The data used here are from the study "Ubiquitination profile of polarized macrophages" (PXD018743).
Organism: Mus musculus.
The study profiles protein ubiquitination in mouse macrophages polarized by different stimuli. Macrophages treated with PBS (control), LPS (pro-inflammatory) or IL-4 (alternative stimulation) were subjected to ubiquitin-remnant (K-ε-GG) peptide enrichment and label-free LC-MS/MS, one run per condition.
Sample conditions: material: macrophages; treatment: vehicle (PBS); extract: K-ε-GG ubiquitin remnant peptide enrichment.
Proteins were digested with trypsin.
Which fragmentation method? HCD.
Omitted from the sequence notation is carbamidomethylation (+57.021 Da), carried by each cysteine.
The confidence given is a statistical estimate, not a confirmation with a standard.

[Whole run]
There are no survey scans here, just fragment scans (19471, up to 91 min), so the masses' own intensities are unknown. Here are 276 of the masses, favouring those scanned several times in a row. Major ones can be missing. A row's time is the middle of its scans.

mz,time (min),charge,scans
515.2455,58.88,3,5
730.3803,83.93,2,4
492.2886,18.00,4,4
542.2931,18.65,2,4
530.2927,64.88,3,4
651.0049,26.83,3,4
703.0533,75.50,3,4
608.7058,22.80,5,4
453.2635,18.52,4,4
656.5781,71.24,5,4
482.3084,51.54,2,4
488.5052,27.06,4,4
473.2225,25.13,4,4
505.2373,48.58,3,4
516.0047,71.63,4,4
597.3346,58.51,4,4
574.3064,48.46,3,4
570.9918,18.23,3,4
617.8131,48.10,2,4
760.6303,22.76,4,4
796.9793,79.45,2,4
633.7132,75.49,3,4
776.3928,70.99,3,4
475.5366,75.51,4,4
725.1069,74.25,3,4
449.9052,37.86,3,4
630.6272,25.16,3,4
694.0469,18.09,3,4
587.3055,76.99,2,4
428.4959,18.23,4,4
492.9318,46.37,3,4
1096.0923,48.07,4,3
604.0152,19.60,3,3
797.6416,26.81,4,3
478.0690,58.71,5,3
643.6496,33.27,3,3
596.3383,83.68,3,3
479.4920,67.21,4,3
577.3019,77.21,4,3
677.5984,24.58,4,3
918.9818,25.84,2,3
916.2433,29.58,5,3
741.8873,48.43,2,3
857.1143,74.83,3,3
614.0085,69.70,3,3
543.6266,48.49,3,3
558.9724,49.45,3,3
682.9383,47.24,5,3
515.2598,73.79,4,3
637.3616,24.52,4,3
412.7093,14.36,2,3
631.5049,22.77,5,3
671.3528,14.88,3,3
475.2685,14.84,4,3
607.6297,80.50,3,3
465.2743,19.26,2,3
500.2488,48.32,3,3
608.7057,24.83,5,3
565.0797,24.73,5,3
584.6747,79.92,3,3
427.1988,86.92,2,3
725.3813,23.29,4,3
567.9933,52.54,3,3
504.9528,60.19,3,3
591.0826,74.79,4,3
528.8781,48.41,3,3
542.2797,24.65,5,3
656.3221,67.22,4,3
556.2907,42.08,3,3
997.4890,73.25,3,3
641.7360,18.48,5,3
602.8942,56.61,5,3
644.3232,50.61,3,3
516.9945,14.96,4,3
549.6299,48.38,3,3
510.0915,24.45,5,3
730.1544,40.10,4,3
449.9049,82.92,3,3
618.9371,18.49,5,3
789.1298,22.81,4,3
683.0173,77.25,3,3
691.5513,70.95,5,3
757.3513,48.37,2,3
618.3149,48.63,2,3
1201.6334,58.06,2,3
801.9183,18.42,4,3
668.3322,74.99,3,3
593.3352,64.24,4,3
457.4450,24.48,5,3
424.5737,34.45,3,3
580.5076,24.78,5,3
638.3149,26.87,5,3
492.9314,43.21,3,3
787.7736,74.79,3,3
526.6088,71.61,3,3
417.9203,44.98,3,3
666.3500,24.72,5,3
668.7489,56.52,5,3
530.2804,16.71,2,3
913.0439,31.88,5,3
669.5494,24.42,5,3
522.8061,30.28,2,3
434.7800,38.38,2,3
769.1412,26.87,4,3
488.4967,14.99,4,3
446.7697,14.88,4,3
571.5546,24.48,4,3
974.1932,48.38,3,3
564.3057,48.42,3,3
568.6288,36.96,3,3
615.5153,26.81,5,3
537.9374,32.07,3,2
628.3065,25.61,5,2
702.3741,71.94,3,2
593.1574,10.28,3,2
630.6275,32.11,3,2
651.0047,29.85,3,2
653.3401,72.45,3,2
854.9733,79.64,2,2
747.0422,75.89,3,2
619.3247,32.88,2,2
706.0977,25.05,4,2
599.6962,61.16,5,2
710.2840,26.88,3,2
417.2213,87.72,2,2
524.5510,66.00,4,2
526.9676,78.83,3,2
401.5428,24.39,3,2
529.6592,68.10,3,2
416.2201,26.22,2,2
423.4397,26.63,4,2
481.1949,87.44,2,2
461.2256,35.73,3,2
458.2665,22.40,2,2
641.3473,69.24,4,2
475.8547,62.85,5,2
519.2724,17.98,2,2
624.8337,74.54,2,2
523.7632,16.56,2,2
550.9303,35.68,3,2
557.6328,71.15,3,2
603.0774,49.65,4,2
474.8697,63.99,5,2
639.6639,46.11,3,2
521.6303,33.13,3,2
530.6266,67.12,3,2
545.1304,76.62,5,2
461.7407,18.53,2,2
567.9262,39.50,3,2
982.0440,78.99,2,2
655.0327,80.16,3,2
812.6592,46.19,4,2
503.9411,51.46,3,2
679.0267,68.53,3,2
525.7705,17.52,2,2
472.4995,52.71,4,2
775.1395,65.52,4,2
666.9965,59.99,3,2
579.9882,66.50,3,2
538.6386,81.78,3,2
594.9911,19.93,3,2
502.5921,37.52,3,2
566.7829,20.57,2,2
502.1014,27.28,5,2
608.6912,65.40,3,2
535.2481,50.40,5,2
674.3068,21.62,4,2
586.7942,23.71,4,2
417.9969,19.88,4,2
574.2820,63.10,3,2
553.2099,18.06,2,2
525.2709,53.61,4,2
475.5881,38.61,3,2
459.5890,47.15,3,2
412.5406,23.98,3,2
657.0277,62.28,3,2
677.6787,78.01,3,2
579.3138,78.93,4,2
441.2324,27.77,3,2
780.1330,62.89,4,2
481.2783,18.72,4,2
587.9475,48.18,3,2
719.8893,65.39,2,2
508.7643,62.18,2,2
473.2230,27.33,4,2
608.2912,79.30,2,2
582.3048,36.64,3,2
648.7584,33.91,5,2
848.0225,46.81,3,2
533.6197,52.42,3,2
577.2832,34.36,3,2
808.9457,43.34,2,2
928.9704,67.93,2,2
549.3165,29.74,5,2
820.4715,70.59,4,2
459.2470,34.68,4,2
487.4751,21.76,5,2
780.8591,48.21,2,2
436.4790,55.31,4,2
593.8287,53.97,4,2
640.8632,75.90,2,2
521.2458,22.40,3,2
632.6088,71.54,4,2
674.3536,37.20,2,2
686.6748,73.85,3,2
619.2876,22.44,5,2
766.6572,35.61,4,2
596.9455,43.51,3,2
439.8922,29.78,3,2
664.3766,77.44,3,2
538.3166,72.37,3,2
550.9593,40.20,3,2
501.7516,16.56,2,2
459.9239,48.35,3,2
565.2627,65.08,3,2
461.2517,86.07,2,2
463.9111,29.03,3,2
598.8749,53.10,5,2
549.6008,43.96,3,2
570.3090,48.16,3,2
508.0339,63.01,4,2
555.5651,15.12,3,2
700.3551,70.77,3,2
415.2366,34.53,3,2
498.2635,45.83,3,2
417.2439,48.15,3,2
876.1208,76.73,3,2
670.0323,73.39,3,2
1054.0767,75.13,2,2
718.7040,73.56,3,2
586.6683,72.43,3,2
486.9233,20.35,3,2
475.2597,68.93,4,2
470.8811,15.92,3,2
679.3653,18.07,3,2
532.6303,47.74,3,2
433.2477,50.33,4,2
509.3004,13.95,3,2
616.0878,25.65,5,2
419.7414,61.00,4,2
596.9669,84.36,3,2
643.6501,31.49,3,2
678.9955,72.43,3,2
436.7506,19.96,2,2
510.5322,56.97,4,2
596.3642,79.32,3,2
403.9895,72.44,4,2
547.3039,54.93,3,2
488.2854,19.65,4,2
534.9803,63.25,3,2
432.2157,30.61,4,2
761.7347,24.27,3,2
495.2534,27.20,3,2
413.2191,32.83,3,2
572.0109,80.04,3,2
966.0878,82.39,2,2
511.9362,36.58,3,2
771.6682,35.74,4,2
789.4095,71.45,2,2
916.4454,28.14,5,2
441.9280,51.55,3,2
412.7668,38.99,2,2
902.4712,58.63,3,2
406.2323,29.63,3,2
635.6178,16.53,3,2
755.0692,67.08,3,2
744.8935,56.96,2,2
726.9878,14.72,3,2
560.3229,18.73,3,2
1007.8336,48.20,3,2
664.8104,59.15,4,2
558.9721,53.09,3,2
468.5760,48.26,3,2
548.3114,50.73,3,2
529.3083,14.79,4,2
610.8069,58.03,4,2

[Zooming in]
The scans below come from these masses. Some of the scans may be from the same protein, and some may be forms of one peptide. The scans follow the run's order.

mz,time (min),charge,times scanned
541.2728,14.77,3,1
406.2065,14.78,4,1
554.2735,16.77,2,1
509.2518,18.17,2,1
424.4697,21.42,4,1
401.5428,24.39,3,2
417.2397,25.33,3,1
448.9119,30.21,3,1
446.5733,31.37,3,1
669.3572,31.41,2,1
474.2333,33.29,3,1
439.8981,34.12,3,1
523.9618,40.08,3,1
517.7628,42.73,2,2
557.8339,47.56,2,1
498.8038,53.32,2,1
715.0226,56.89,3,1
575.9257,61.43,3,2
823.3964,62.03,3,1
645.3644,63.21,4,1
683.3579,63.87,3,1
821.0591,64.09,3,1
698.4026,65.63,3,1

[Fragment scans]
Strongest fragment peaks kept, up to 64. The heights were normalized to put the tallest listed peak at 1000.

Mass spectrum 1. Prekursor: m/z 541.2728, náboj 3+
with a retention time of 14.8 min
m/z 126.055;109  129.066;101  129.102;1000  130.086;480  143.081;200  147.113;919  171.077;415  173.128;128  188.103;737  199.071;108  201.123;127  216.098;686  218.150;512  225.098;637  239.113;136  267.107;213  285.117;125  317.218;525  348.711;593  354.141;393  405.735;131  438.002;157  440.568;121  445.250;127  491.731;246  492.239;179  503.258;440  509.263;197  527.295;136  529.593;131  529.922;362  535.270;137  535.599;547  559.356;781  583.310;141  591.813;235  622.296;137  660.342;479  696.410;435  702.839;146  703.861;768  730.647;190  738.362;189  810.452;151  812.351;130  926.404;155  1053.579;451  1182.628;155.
Marked peaks:
y1-H2O: 129.102
y1-NH3: 130.086
AA internal: 143.081
y1: 147.113
a2: 188.103
b2-NH3: 199.071
y2-NH3: 201.123
b2: 216.098
y2: 218.150
SH internal: 225.098
HE-CO internal: 239.113
HE internal: 267.107
b5++: 285.117
y3: 317.218
y5++: 348.711
SHE internal: 354.141
y6++: 405.735
y11+++: 440.568
y13+++: 503.258
y9++: 527.295
p-H2O+++: 535.270
p-NH3+++: 535.599
y4: 559.356
y10-NH3++: 583.310
y10++: 591.813
y11++: 660.342
y5: 696.410
b12++: 702.839
y12++: 703.861
b13++: 738.362
y6: 810.452
b8: 812.351
b9: 926.404
y9: 1053.579
y10: 1182.628
Ranked matches:
  NTSHETAANHK[GG]VAK (prob. 0.99)

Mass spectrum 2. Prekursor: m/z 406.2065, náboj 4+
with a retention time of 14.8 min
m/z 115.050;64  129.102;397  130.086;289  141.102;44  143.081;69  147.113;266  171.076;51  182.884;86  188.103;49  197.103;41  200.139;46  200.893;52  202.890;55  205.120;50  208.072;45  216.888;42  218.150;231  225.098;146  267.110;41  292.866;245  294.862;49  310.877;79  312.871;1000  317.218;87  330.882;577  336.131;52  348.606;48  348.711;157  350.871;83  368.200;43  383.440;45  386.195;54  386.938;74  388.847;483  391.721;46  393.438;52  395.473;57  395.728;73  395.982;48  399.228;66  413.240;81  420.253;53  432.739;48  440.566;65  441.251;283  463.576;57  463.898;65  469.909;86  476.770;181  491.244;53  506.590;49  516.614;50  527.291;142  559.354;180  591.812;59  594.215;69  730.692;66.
The same neutral mass as scan 1, at another charge and at about the same time. The peaks in common include scan 1's y1, y2, y3, y4, y5++, y9++, y10++ and y11+++.
Marked peaks:
y1-H2O: 129.102
y1-NH3: 130.086
y1: 147.113
a2: 188.103
y2-H2O: 200.139
y2: 218.150
y3: 317.218
y5++: 348.711
y7-NH3++: 432.739
y11+++: 440.566
y7++: 441.251
y8++: 476.770
y9++: 527.291
y4: 559.354
y10++: 591.812
Ranked matches:
  NTSHETAANHK[GG]VAK (prob. 0.99)

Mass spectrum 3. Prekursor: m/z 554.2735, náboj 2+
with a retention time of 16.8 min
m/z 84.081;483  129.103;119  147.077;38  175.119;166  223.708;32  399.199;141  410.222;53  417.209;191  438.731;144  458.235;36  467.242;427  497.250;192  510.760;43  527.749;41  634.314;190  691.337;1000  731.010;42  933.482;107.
Marked peaks:
a2: 147.077
y1: 175.119
b3-H2O: 399.199
b3: 417.209
y8-H2O++: 458.235
y8++: 467.242
y9++: 510.760
y6: 634.314
y7: 691.337
y8: 933.482
Ranked matches:
  SSK[GG]GGSSLDR (prob. 0.99)

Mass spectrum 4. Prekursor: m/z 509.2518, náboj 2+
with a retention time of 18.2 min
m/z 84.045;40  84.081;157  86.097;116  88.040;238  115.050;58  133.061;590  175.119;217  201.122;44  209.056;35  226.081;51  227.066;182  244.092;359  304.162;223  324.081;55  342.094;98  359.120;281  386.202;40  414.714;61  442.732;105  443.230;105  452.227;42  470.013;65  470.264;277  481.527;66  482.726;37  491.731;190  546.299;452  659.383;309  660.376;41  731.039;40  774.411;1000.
Marked peaks:
imm(E-H2O): 84.045
imm(L/I): 86.097
a1: 88.040
y1: 175.119
b2-H2O: 226.081
b2-NH3: 227.066
b2: 244.092
y2: 304.162
b3-NH3: 342.094
b3: 359.120
y6-H2O++: 442.732
y6-NH3++: 443.230
y3: 546.299
y4: 659.383
y5: 774.411
Ranked matches:
  DQDLK[GG]ER (prob. 0.99)

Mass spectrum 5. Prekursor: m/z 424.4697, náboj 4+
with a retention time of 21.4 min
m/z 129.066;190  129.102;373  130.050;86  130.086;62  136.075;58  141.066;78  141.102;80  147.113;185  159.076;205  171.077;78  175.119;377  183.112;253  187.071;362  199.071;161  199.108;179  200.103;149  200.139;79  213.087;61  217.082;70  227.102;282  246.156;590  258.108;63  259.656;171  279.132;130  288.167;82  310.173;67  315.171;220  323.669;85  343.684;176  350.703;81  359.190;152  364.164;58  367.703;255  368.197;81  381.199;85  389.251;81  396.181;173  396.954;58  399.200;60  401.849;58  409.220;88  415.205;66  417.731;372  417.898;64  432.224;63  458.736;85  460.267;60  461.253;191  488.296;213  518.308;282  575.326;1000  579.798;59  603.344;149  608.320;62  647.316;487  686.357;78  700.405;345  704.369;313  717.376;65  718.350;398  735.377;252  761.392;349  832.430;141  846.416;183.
Marked peaks:
AG internal: 129.066
GE-CO internal: 159.076
y1: 175.119
GE internal: 187.071
ES-H2O internal: 199.071
AQ internal: 200.103
a2: 200.139
ES internal: 217.082
y2: 246.156
GEA internal: 258.108
y4++: 288.167
b6-H2O++: 323.669
y5-H2O++: 343.684
b7-H2O++: 359.190
b7++: 368.197
y6++: 381.199
b8++: 432.224
b9-H2O++: 458.736
b4-H2O: 460.267
b4-NH3: 461.253
y3: 488.296
y4: 575.326
b6-NH3: 647.316
y5-H2O: 686.357
y5: 704.369
b7-H2O: 717.376
b7-NH3: 718.350
b7: 735.377
y6: 761.392
y7: 832.430
b8-NH3: 846.416
Ranked matches:
  QVLHGEAQAGESK[GG]AR (prob. 0.99)

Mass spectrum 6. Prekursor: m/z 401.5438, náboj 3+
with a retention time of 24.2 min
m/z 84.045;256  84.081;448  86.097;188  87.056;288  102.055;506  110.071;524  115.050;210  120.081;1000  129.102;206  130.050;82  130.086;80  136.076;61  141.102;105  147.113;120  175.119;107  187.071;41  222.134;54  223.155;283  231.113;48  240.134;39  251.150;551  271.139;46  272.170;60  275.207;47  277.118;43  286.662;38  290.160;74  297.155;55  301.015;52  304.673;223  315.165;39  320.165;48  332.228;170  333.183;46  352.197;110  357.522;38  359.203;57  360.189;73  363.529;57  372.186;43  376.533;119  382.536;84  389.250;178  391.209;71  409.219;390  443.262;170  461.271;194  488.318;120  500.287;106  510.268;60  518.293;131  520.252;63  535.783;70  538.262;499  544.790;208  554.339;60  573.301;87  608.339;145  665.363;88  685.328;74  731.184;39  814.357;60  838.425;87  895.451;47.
Marked peaks:
imm(E-H2O): 84.045
imm(K-NH3): 84.081
imm(L/I): 86.097
imm(E): 102.055
imm(H): 110.071
imm(F): 120.081
y1-H2O: 129.102
y1-NH3: 130.086
y1: 147.113
GE internal: 187.071
a2: 223.155
b2: 251.150
EF internal: 277.118
y4++: 333.183
b3: 352.197
EK[GG] internal: 372.186
y2: 389.250
b4-H2O: 391.209
b4: 409.219
y3-H2O: 500.287
a5: 510.268
y3: 518.293
b5-H2O: 520.252
b5: 538.262
y4: 665.363
b6: 685.328
Ranked matches:
  HLTGEFEK[GG]K (prob. 0.99)

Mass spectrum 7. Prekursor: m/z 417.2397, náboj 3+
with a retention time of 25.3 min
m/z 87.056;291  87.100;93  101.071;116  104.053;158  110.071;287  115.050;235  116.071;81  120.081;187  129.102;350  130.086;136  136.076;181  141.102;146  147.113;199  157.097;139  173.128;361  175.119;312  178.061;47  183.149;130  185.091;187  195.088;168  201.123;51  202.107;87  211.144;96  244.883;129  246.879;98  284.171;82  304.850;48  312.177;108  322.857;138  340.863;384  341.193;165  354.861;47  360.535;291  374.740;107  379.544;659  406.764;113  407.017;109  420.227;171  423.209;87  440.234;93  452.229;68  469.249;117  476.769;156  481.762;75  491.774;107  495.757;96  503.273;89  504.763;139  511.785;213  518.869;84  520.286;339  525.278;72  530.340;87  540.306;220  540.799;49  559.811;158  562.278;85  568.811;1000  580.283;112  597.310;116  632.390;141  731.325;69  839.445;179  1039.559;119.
Marked peaks:
imm(Q): 101.071
imm(H): 110.071
y1-H2O: 129.102
y1-NH3: 130.086
y1: 147.113
a2: 183.149
b2: 211.144
y2: 284.171
y3: 341.193
y9+++: 379.544
y6++: 420.227
y4-NH3: 452.229
y4: 469.249
y7++: 476.769
y8++: 520.286
y9-H2O++: 559.811
y9++: 568.811
y5-NH3: 580.283
y5: 597.310
y6: 839.445
y8: 1039.559
Ranked matches:
  LPSLK[GG]QQGHK (prob. 0.99)

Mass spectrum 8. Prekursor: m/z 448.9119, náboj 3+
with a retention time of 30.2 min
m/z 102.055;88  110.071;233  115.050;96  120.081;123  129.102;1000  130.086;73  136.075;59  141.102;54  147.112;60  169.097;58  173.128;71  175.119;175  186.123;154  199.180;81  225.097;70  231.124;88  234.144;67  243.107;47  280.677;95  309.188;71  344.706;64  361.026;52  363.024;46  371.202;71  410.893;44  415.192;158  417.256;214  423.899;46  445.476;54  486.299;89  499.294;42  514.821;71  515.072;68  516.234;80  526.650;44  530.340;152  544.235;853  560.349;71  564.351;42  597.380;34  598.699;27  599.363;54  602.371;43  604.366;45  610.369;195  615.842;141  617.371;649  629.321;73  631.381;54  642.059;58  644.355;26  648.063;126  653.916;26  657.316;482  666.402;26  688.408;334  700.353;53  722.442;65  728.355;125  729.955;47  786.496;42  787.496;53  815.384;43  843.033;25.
Marked peaks:
imm(E): 102.055
y1: 175.119
y4++: 309.188
y5++: 344.706
b3: 415.192
y2: 417.256
y3: 530.340
b4: 544.235
y4-H2O: 599.363
y4: 617.371
a5: 629.321
b5: 657.316
y5: 688.408
b6: 728.355
b7: 815.384
Ranked matches:
  REEELASLK[GG]R (prob. 0.99)

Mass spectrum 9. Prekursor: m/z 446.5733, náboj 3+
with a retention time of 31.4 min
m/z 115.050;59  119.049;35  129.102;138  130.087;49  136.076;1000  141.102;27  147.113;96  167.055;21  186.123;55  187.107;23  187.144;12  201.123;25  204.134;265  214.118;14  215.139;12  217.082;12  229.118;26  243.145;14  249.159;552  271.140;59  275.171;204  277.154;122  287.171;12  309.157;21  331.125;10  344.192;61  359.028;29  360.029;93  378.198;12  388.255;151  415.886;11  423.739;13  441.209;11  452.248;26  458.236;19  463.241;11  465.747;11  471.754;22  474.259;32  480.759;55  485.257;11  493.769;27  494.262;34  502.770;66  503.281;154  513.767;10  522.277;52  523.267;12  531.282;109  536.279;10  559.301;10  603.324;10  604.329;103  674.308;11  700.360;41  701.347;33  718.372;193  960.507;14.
Marked peaks:
y1-H2O: 129.102
y1-NH3: 130.087
imm(Y): 136.076
y1: 147.113
y2-H2O: 186.123
y2-NH3: 187.107
LT-CO internal: 187.144
DL-CO internal: 201.123
y2: 204.134
LT internal: 215.139
TD internal: 217.082
DL internal: 229.118
a2: 249.159
y3: 275.171
b2: 277.154
NTD internal: 331.125
TK[GG] internal: 344.192
b3: 378.198
y4: 388.255
TK[GG]N internal: 458.236
y8-H2O++: 471.754
y8++: 480.759
y5: 503.281
y9-H2O++: 522.277
b8-H2O++: 523.267
y9++: 531.282
y6: 604.329
y7-H2O: 700.360
y7-NH3: 701.347
y7: 718.372
y8: 960.507
Ranked matches:
  YLTK[GG]NTDLAGK (prob. 0.99)

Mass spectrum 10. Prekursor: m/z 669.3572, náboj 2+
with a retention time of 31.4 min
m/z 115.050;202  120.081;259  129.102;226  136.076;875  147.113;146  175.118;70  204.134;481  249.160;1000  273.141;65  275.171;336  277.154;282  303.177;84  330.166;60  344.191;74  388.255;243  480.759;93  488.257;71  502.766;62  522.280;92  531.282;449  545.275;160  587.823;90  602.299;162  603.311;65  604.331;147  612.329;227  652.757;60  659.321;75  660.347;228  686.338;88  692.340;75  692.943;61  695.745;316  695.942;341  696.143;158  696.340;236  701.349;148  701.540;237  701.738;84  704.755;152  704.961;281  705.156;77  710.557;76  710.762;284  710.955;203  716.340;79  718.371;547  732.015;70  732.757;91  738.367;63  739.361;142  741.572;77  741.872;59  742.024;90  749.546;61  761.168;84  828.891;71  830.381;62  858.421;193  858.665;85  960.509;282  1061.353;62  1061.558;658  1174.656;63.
The same neutral mass as scan 9, at another charge and at about the same time. The peaks in common include scan 9's y2, y3, y4, y6, y7, y8, y8++ and y9++.
Marked peaks:
y1-H2O: 129.102
imm(Y): 136.076
y1: 147.113
y2: 204.134
a2: 249.160
y3: 275.171
b2: 277.154
TDL internal: 330.166
TK[GG] internal: 344.191
y4: 388.255
y8++: 480.759
y9-H2O++: 522.280
y9++: 531.282
y10++: 587.823
b4-NH3: 603.311
y6: 604.331
p-H2O++: 660.347
y7-NH3: 701.349
y7: 718.371
y8: 960.509
y9: 1061.558
Ranked matches:
  YLTK[GG]NTDLAGK (prob. 0.99)

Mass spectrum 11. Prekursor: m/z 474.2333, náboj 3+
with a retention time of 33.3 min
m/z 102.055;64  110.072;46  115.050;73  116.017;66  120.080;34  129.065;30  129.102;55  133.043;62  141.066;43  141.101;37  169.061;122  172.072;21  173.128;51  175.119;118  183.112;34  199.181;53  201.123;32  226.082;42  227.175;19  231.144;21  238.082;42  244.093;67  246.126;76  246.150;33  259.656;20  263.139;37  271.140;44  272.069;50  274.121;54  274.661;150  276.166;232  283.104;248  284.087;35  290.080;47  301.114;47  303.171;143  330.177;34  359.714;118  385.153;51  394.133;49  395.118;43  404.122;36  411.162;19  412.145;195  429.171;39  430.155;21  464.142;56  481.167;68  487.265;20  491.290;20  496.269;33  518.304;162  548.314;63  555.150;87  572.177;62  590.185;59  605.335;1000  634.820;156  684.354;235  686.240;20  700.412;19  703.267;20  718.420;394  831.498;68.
Marked peaks:
a1: 102.055
imm(C(cam)): 133.043
b2-H2O: 169.061
GN internal: 172.072
LS-CO internal: 173.128
y1: 175.119
LS-H2O internal: 183.112
LL-CO internal: 199.181
LS internal: 201.123
NE-H2O internal: 226.082
LL internal: 227.175
NE internal: 244.093
CL-CO internal: 246.126
y3++: 259.656
EC-H2O internal: 272.069
CL internal: 274.121
y2: 276.166
b3-H2O: 283.104
b3-NH3: 284.087
EC internal: 290.080
b3: 301.114
y4++: 303.171
SK[GG] internal: 330.177
y5++: 359.714
NEC internal: 404.122
b4-H2O: 412.145
b4: 430.155
y7-H2O++: 487.265
y7++: 496.269
y3: 518.304
b5-H2O: 572.177
b5: 590.185
y4: 605.335
b6-NH3: 686.240
y5-H2O: 700.412
b6: 703.267
y5: 718.420
y6: 831.498
Ranked matches:
  EGNECLLSK[GG]TR (prob. 0.99)

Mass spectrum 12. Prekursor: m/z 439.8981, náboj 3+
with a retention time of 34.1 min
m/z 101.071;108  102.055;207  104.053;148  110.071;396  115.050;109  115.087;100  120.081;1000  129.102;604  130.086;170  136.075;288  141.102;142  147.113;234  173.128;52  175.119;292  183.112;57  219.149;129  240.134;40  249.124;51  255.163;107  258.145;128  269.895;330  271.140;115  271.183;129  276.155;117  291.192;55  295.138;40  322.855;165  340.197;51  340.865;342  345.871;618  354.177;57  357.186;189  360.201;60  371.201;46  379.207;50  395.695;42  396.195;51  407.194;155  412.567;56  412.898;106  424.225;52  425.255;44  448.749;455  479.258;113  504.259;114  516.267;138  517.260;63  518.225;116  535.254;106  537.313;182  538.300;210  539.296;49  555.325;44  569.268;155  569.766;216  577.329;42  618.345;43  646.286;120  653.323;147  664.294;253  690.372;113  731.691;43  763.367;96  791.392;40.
Marked peaks:
a1: 101.071
imm(E): 102.055
imm(M): 104.053
y1-H2O: 129.102
y1-NH3: 130.086
y1: 147.113
y2-H2O: 258.145
y2: 276.155
b2-NH3: 354.177
b2: 371.201
y3: 407.194
b3-H2O: 424.225
y4-NH3: 518.225
y4: 535.254
b4-H2O: 537.313
b4-NH3: 538.300
b4: 555.325
y5-H2O: 646.286
y5: 664.294
y6: 763.367
Ranked matches:
  QK[GG]ALVEQMEK (prob. 0.99)

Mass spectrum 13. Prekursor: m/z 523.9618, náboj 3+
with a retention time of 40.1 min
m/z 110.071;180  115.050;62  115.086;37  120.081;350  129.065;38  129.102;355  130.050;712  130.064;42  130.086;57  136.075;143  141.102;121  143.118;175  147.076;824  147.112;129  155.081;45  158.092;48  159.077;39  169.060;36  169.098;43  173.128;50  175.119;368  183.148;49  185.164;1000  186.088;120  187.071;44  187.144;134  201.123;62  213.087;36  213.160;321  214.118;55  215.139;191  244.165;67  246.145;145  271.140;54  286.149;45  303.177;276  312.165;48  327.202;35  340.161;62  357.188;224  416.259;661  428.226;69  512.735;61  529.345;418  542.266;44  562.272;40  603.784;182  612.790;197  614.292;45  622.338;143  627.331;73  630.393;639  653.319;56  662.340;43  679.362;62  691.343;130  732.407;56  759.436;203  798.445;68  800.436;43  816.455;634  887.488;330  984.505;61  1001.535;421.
Marked peaks:
AG internal: 129.065
y1-NH3: 158.092
GE-CO internal: 159.077
GE-H2O internal: 169.060
y1: 175.119
a2: 185.164
NA internal: 186.088
GE internal: 187.071
TL-CO internal: 187.144
b2: 213.160
VN internal: 214.118
TL internal: 215.139
y2-NH3: 286.149
y2: 303.177
b3: 327.202
NK[GG] internal: 357.188
y3: 416.259
K[GG]NA internal: 428.226
y4: 529.345
NK[GG]NA internal: 542.266
y10++: 622.338
y5: 630.393
y11++: 679.362
y6: 759.436
y7-H2O: 798.445
y7: 816.455
y8: 887.488
y9-NH3: 984.505
y9: 1001.535
Ranked matches:
  IVNK[GG]NAGETLLQR (prob. 0.99)

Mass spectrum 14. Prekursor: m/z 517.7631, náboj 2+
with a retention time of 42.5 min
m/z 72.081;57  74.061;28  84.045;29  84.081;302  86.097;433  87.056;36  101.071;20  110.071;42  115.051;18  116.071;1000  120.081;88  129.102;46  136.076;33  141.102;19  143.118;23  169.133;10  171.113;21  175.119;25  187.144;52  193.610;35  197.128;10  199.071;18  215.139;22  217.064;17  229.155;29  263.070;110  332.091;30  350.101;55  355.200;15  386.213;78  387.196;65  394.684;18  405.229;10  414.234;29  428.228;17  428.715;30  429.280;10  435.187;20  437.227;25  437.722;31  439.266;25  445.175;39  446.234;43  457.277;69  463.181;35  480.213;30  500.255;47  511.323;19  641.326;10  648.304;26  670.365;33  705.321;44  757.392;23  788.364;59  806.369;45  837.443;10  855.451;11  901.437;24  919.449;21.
Marked peaks: none made
Ranked matches: unidentified

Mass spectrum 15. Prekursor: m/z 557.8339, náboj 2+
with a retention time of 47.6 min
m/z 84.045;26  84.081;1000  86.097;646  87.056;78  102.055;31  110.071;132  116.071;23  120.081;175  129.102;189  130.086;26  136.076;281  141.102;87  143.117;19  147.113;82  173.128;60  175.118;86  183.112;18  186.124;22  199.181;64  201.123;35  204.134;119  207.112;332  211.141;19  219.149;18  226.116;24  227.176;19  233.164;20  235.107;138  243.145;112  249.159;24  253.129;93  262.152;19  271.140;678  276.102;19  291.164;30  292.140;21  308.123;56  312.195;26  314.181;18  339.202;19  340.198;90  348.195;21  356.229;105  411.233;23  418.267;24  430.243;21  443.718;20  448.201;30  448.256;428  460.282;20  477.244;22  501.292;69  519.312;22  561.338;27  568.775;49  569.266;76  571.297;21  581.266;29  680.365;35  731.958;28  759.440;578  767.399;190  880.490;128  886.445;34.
Marked peaks:
imm(K-NH3): 84.081
imm(L/I): 86.097
imm(F): 120.081
y1-H2O: 129.102
y1-NH3: 130.086
y1: 147.113
y2-H2O: 186.124
y2: 204.134
b2-NH3: 339.202
b2: 356.229
y4-H2O: 430.243
y4: 448.256
y8++: 501.292
y5: 561.338
y7: 759.440
Ranked matches:
  IK[GG]PTLPFGK (prob. 0.90)

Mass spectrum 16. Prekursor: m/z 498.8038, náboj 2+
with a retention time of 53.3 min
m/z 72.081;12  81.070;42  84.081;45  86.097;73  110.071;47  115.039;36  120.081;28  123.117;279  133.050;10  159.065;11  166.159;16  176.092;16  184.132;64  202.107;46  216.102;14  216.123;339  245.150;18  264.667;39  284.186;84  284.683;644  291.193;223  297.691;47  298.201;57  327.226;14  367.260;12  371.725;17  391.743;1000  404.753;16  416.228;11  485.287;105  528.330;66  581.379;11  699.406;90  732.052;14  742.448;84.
Marked peaks: none made
Ranked matches: none found

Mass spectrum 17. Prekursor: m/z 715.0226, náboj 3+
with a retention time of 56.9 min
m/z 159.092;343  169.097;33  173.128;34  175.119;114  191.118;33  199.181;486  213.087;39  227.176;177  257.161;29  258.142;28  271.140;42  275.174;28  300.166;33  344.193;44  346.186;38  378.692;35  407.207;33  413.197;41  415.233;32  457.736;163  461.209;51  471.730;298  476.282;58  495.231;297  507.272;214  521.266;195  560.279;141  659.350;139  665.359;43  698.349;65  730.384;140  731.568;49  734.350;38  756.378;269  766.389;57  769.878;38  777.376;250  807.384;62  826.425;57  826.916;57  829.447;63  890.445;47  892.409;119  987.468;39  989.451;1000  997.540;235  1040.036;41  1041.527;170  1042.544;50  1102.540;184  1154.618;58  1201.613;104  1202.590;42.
Marked peaks:
imm(W): 159.092
y1: 175.119
PD internal: 213.087
y2-NH3: 257.161
b2: 344.193
b6++: 378.692
AGFH internal: 413.197
b3: 415.233
b7++: 471.730
y4: 476.282
y9++: 495.231
b8++: 521.266
b6: 756.378
y7: 777.376
y8: 892.409
y9: 989.451
b8: 1041.527
y10: 1102.540
b9: 1154.618
y11: 1201.613
Ranked matches:
  TK[GG]AGFHWVIPDGEDTTVR (prob. 0.99)

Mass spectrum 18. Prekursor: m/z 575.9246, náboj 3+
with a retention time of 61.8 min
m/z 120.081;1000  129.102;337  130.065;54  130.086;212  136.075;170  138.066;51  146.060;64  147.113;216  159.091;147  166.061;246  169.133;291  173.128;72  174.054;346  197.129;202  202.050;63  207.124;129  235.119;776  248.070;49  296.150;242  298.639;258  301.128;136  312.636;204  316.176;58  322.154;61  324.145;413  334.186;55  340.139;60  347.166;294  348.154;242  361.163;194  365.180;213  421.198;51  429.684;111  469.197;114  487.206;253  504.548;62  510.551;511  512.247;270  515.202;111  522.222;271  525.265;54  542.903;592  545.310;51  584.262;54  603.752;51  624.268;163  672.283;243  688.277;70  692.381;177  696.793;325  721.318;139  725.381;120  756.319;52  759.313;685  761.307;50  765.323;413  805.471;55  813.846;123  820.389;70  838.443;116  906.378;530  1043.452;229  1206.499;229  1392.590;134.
Marked peaks: none made
Ranked matches: unidentified

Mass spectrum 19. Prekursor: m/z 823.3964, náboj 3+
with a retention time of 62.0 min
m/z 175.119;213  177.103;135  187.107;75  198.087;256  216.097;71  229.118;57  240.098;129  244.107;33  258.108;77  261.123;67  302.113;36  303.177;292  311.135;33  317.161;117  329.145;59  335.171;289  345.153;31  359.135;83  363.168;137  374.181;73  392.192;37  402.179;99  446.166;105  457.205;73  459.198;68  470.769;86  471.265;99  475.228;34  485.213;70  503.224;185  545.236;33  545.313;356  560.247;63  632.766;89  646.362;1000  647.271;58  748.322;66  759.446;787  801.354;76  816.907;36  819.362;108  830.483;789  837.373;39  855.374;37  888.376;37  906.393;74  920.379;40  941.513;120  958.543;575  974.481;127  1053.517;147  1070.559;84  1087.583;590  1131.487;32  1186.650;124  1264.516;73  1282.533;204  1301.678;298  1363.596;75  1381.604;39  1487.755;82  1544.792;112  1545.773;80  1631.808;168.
Marked peaks:
y1: 175.119
b3-H2O: 198.087
b3: 216.097
VE internal: 229.118
EQ-H2O internal: 240.098
GW internal: 244.107
EQ internal: 258.108
WD internal: 302.113
y2: 303.177
EQA-H2O internal: 311.135
EQA internal: 329.145
a4: 335.171
b4-H2O: 345.153
GWD internal: 359.135
b4: 363.168
b5-H2O: 402.179
SGWD internal: 446.166
y7-H2O++: 470.769
y7-NH3++: 471.265
b6-H2O: 503.224
y3: 545.313
b7-H2O: 560.247
y4: 646.362
b8-H2O: 647.271
b9-H2O: 748.322
y5: 759.446
b10-H2O: 819.362
y6: 830.483
b10: 837.373
b11-H2O: 906.393
y7-NH3: 941.513
y7: 958.543
y17++: 974.481
y19++: 1053.517
y8-NH3: 1070.559
y8: 1087.583
y9: 1186.650
b14-H2O: 1264.516
b14: 1282.533
y10: 1301.678
b15-H2O: 1363.596
b15: 1381.604
y11: 1487.755
y12: 1544.792
y13: 1631.808
Ranked matches:
  GTGFGTGSTASGWDVEQALTK[GG]QR (prob. 0.99)

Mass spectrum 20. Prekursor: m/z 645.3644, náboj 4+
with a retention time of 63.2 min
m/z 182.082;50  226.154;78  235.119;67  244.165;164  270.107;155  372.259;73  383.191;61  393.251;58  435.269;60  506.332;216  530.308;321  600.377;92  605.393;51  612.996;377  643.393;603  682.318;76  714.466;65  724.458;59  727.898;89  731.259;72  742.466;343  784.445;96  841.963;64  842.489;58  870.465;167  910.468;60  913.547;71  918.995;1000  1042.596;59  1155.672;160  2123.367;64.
Marked peaks:
y2-H2O: 226.154
b2: 235.119
y2: 244.165
PGD internal: 270.107
y3: 372.259
PGDL internal: 383.191
PPVV internal: 393.251
PPVVL internal: 506.332
b5: 530.308
y5: 600.377
y16+++: 612.996
b6: 643.393
a7: 714.466
b7-H2O: 724.458
y12++: 727.898
b7: 742.466
y13++: 784.445
y14++: 841.963
y15++: 870.465
y16-NH3++: 910.468
y7: 913.547
y16++: 918.995
y8: 1042.596
y9: 1155.672
Ranked matches:
  HPPVVLVPGDLGNQLEAK[GG]LDKPK (prob. 0.98)

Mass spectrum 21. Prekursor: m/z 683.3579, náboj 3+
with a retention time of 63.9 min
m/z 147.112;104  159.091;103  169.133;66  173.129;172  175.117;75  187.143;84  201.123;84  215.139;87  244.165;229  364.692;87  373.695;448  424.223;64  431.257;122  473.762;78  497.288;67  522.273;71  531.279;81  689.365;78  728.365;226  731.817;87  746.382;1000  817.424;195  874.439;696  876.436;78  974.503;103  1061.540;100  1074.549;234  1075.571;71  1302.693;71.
Marked peaks:
y1: 147.112
imm(W): 159.091
y2-NH3: 201.123
b6++: 364.692
y7++: 373.695
y5: 431.257
b9-H2O++: 522.273
b9++: 531.279
b6: 728.365
y7: 746.382
y8: 817.424
y9: 874.439
b8: 974.503
b9: 1061.540
y11: 1074.549
b12: 1302.693
Ranked matches:
  DKYIHAFVSLGAPW[Dioxidation]GGVAK (prob. 0.40)
  something unlisted (prob. 0.60)

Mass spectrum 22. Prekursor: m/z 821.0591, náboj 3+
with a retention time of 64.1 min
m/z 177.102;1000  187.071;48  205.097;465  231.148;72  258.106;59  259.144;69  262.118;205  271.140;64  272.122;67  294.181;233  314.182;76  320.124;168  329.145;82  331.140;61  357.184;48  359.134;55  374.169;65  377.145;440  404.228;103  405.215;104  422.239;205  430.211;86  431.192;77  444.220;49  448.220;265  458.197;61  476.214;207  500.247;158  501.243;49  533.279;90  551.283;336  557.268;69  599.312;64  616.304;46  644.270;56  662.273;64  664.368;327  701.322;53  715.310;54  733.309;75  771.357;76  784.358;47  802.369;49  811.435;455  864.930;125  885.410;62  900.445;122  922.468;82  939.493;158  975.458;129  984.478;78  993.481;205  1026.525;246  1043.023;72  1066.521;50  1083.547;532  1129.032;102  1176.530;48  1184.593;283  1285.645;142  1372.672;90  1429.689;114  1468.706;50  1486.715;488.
Marked peaks:
a2: 177.102
GE internal: 187.071
b2: 205.097
EQ internal: 258.106
b3: 262.118
GDV internal: 272.122
y2: 294.181
AK[GG] internal: 314.182
FGD internal: 320.124
GDVG internal: 329.145
b4-H2O: 359.134
TGSQ internal: 374.169
b4: 377.145
y3-H2O: 404.228
y3-NH3: 405.215
y3: 422.239
K[GG]GGS internal: 444.220
a5: 448.220
b5: 476.214
GEAK[GG] internal: 500.247
y4: 551.283
b7-H2O: 644.270
b7: 662.273
y5: 664.368
b8-H2O: 715.310
b8: 733.309
y6: 811.435
y15++: 864.930
y16++: 900.445
y7-NH3: 922.468
y7: 939.493
b9: 975.458
y18-H2O++: 984.478
y18++: 993.481
y8: 1026.525
y19++: 1043.023
y9-NH3: 1066.521
y9: 1083.547
y21++: 1129.032
b12: 1176.530
y10: 1184.593
y11: 1285.645
y12: 1372.672
y13: 1429.689
y14-H2O: 1468.706
y14: 1486.715
Ranked matches:
  GFGDVGEAK[GG]GGSTTGSQFLEQFK (prob. 0.99)

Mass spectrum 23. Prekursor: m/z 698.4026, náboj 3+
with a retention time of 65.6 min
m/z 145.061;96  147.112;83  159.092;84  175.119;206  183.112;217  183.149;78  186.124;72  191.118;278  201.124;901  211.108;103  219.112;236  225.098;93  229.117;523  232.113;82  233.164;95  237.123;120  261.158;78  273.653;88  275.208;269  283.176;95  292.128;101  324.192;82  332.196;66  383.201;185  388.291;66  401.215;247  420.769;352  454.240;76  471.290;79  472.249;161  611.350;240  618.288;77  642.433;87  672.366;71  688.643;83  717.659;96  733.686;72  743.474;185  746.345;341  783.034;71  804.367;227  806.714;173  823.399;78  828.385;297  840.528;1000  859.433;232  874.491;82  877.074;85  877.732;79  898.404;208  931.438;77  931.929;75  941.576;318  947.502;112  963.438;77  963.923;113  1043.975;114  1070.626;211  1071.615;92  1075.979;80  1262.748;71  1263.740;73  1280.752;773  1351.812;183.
Marked peaks:
y1: 175.119
a2: 201.124
b2-H2O: 211.108
b2: 229.117
b3-H2O: 324.192
ASK[GG]-H2O internal: 383.201
ASK[GG] internal: 401.215
y7++: 420.769
y8++: 471.290
ASK[GG]A internal: 472.249
y5: 642.433
y6: 743.474
y7: 840.528
y8: 941.576
y9: 1070.626
y11-H2O: 1262.748
y11-NH3: 1263.740
y11: 1280.752
y12: 1351.812
Ranked matches:
  EVIASK[GG]APLETPTQLLLR (prob. 0.99)

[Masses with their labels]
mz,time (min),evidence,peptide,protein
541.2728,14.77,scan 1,NTSHETAANHK[GG]VAK,Birc6
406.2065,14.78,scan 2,NTSHETAANHK[GG]VAK,Birc6
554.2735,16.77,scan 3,SSK[GG]GGSSLDR,Birc6
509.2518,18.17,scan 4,DQDLK[GG]ER,Hpgds (or a close relative)
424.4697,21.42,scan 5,QVLHGEAQAGESK[GG]AR,Mocs3
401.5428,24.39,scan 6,HLTGEFEK[GG]K,Ran
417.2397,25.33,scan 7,LPSLK[GG]QQGHK,Birc6
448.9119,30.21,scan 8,REEELASLK[GG]R,Mocs3
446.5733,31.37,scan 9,YLTK[GG]NTDLAGK,Hpgds
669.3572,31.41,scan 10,YLTK[GG]NTDLAGK,Hpgds
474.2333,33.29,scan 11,EGNECLLSK[GG]TR,Birc6
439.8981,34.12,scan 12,QK[GG]ALVEQMEK,Birc6
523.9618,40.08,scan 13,IVNK[GG]NAGETLLQR,Bcorl1 (or a close relative)
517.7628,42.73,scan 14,unlabelled,-
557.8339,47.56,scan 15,IK[GG]PTLPFGK,Hpgds
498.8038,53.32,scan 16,unlabelled,-
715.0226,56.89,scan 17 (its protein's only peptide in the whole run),TK[GG]AGFHWVIPDGEDTTVR,Dnase1l1 (rests on one peptide)
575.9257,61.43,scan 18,unlabelled,-
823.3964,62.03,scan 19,GTGFGTGSTASGWDVEQALTK[GG]QR,Birc6
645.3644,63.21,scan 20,HPPVVLVPGDLGNQLEAK[GG]LDKPK,Pla2g15
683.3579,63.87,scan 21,DKYIHAFVSLGAPW[Dioxidation]GGVAK (only a guess),"Pla2g15, if the peptide is right"
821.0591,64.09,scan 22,GFGDVGEAK[GG]GGSTTGSQFLEQFK,Ubap2l
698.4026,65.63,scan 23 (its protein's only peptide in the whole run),EVIASK[GG]APLETPTQLLLR,Plekhh3 (rests on one peptide)

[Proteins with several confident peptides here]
- Scans 1, 2, 3, 7, 11, 12 and 19: 6 peptides of Dual E2 ubiquitin-conjugating enzyme/E3 ubiquitin-protein ligase BIRC6 (Birc6, O88738). These scans cover residues 205-218, 1251-1260, 1377-1387, 2239-2248, 2272-2281 and 4316-4338 of its 4882 residues.
- Scans 4, 9, 10 and 15: 3 peptides of Hematopoietic prostaglandin D synthase (Hpgds, Q9JHF7). These scans cover residues 42-50, 70-80 and 108-114 of its 199 residues. 1 of the peptides could also come from a close relative.
- Scans 5 and 8: 2 peptides of Adenylyltransferase and sulfurtransferase MOCS3 (Mocs3, A2BDX3). These scans cover residues 17-26 and 125-139 of its 460 residues.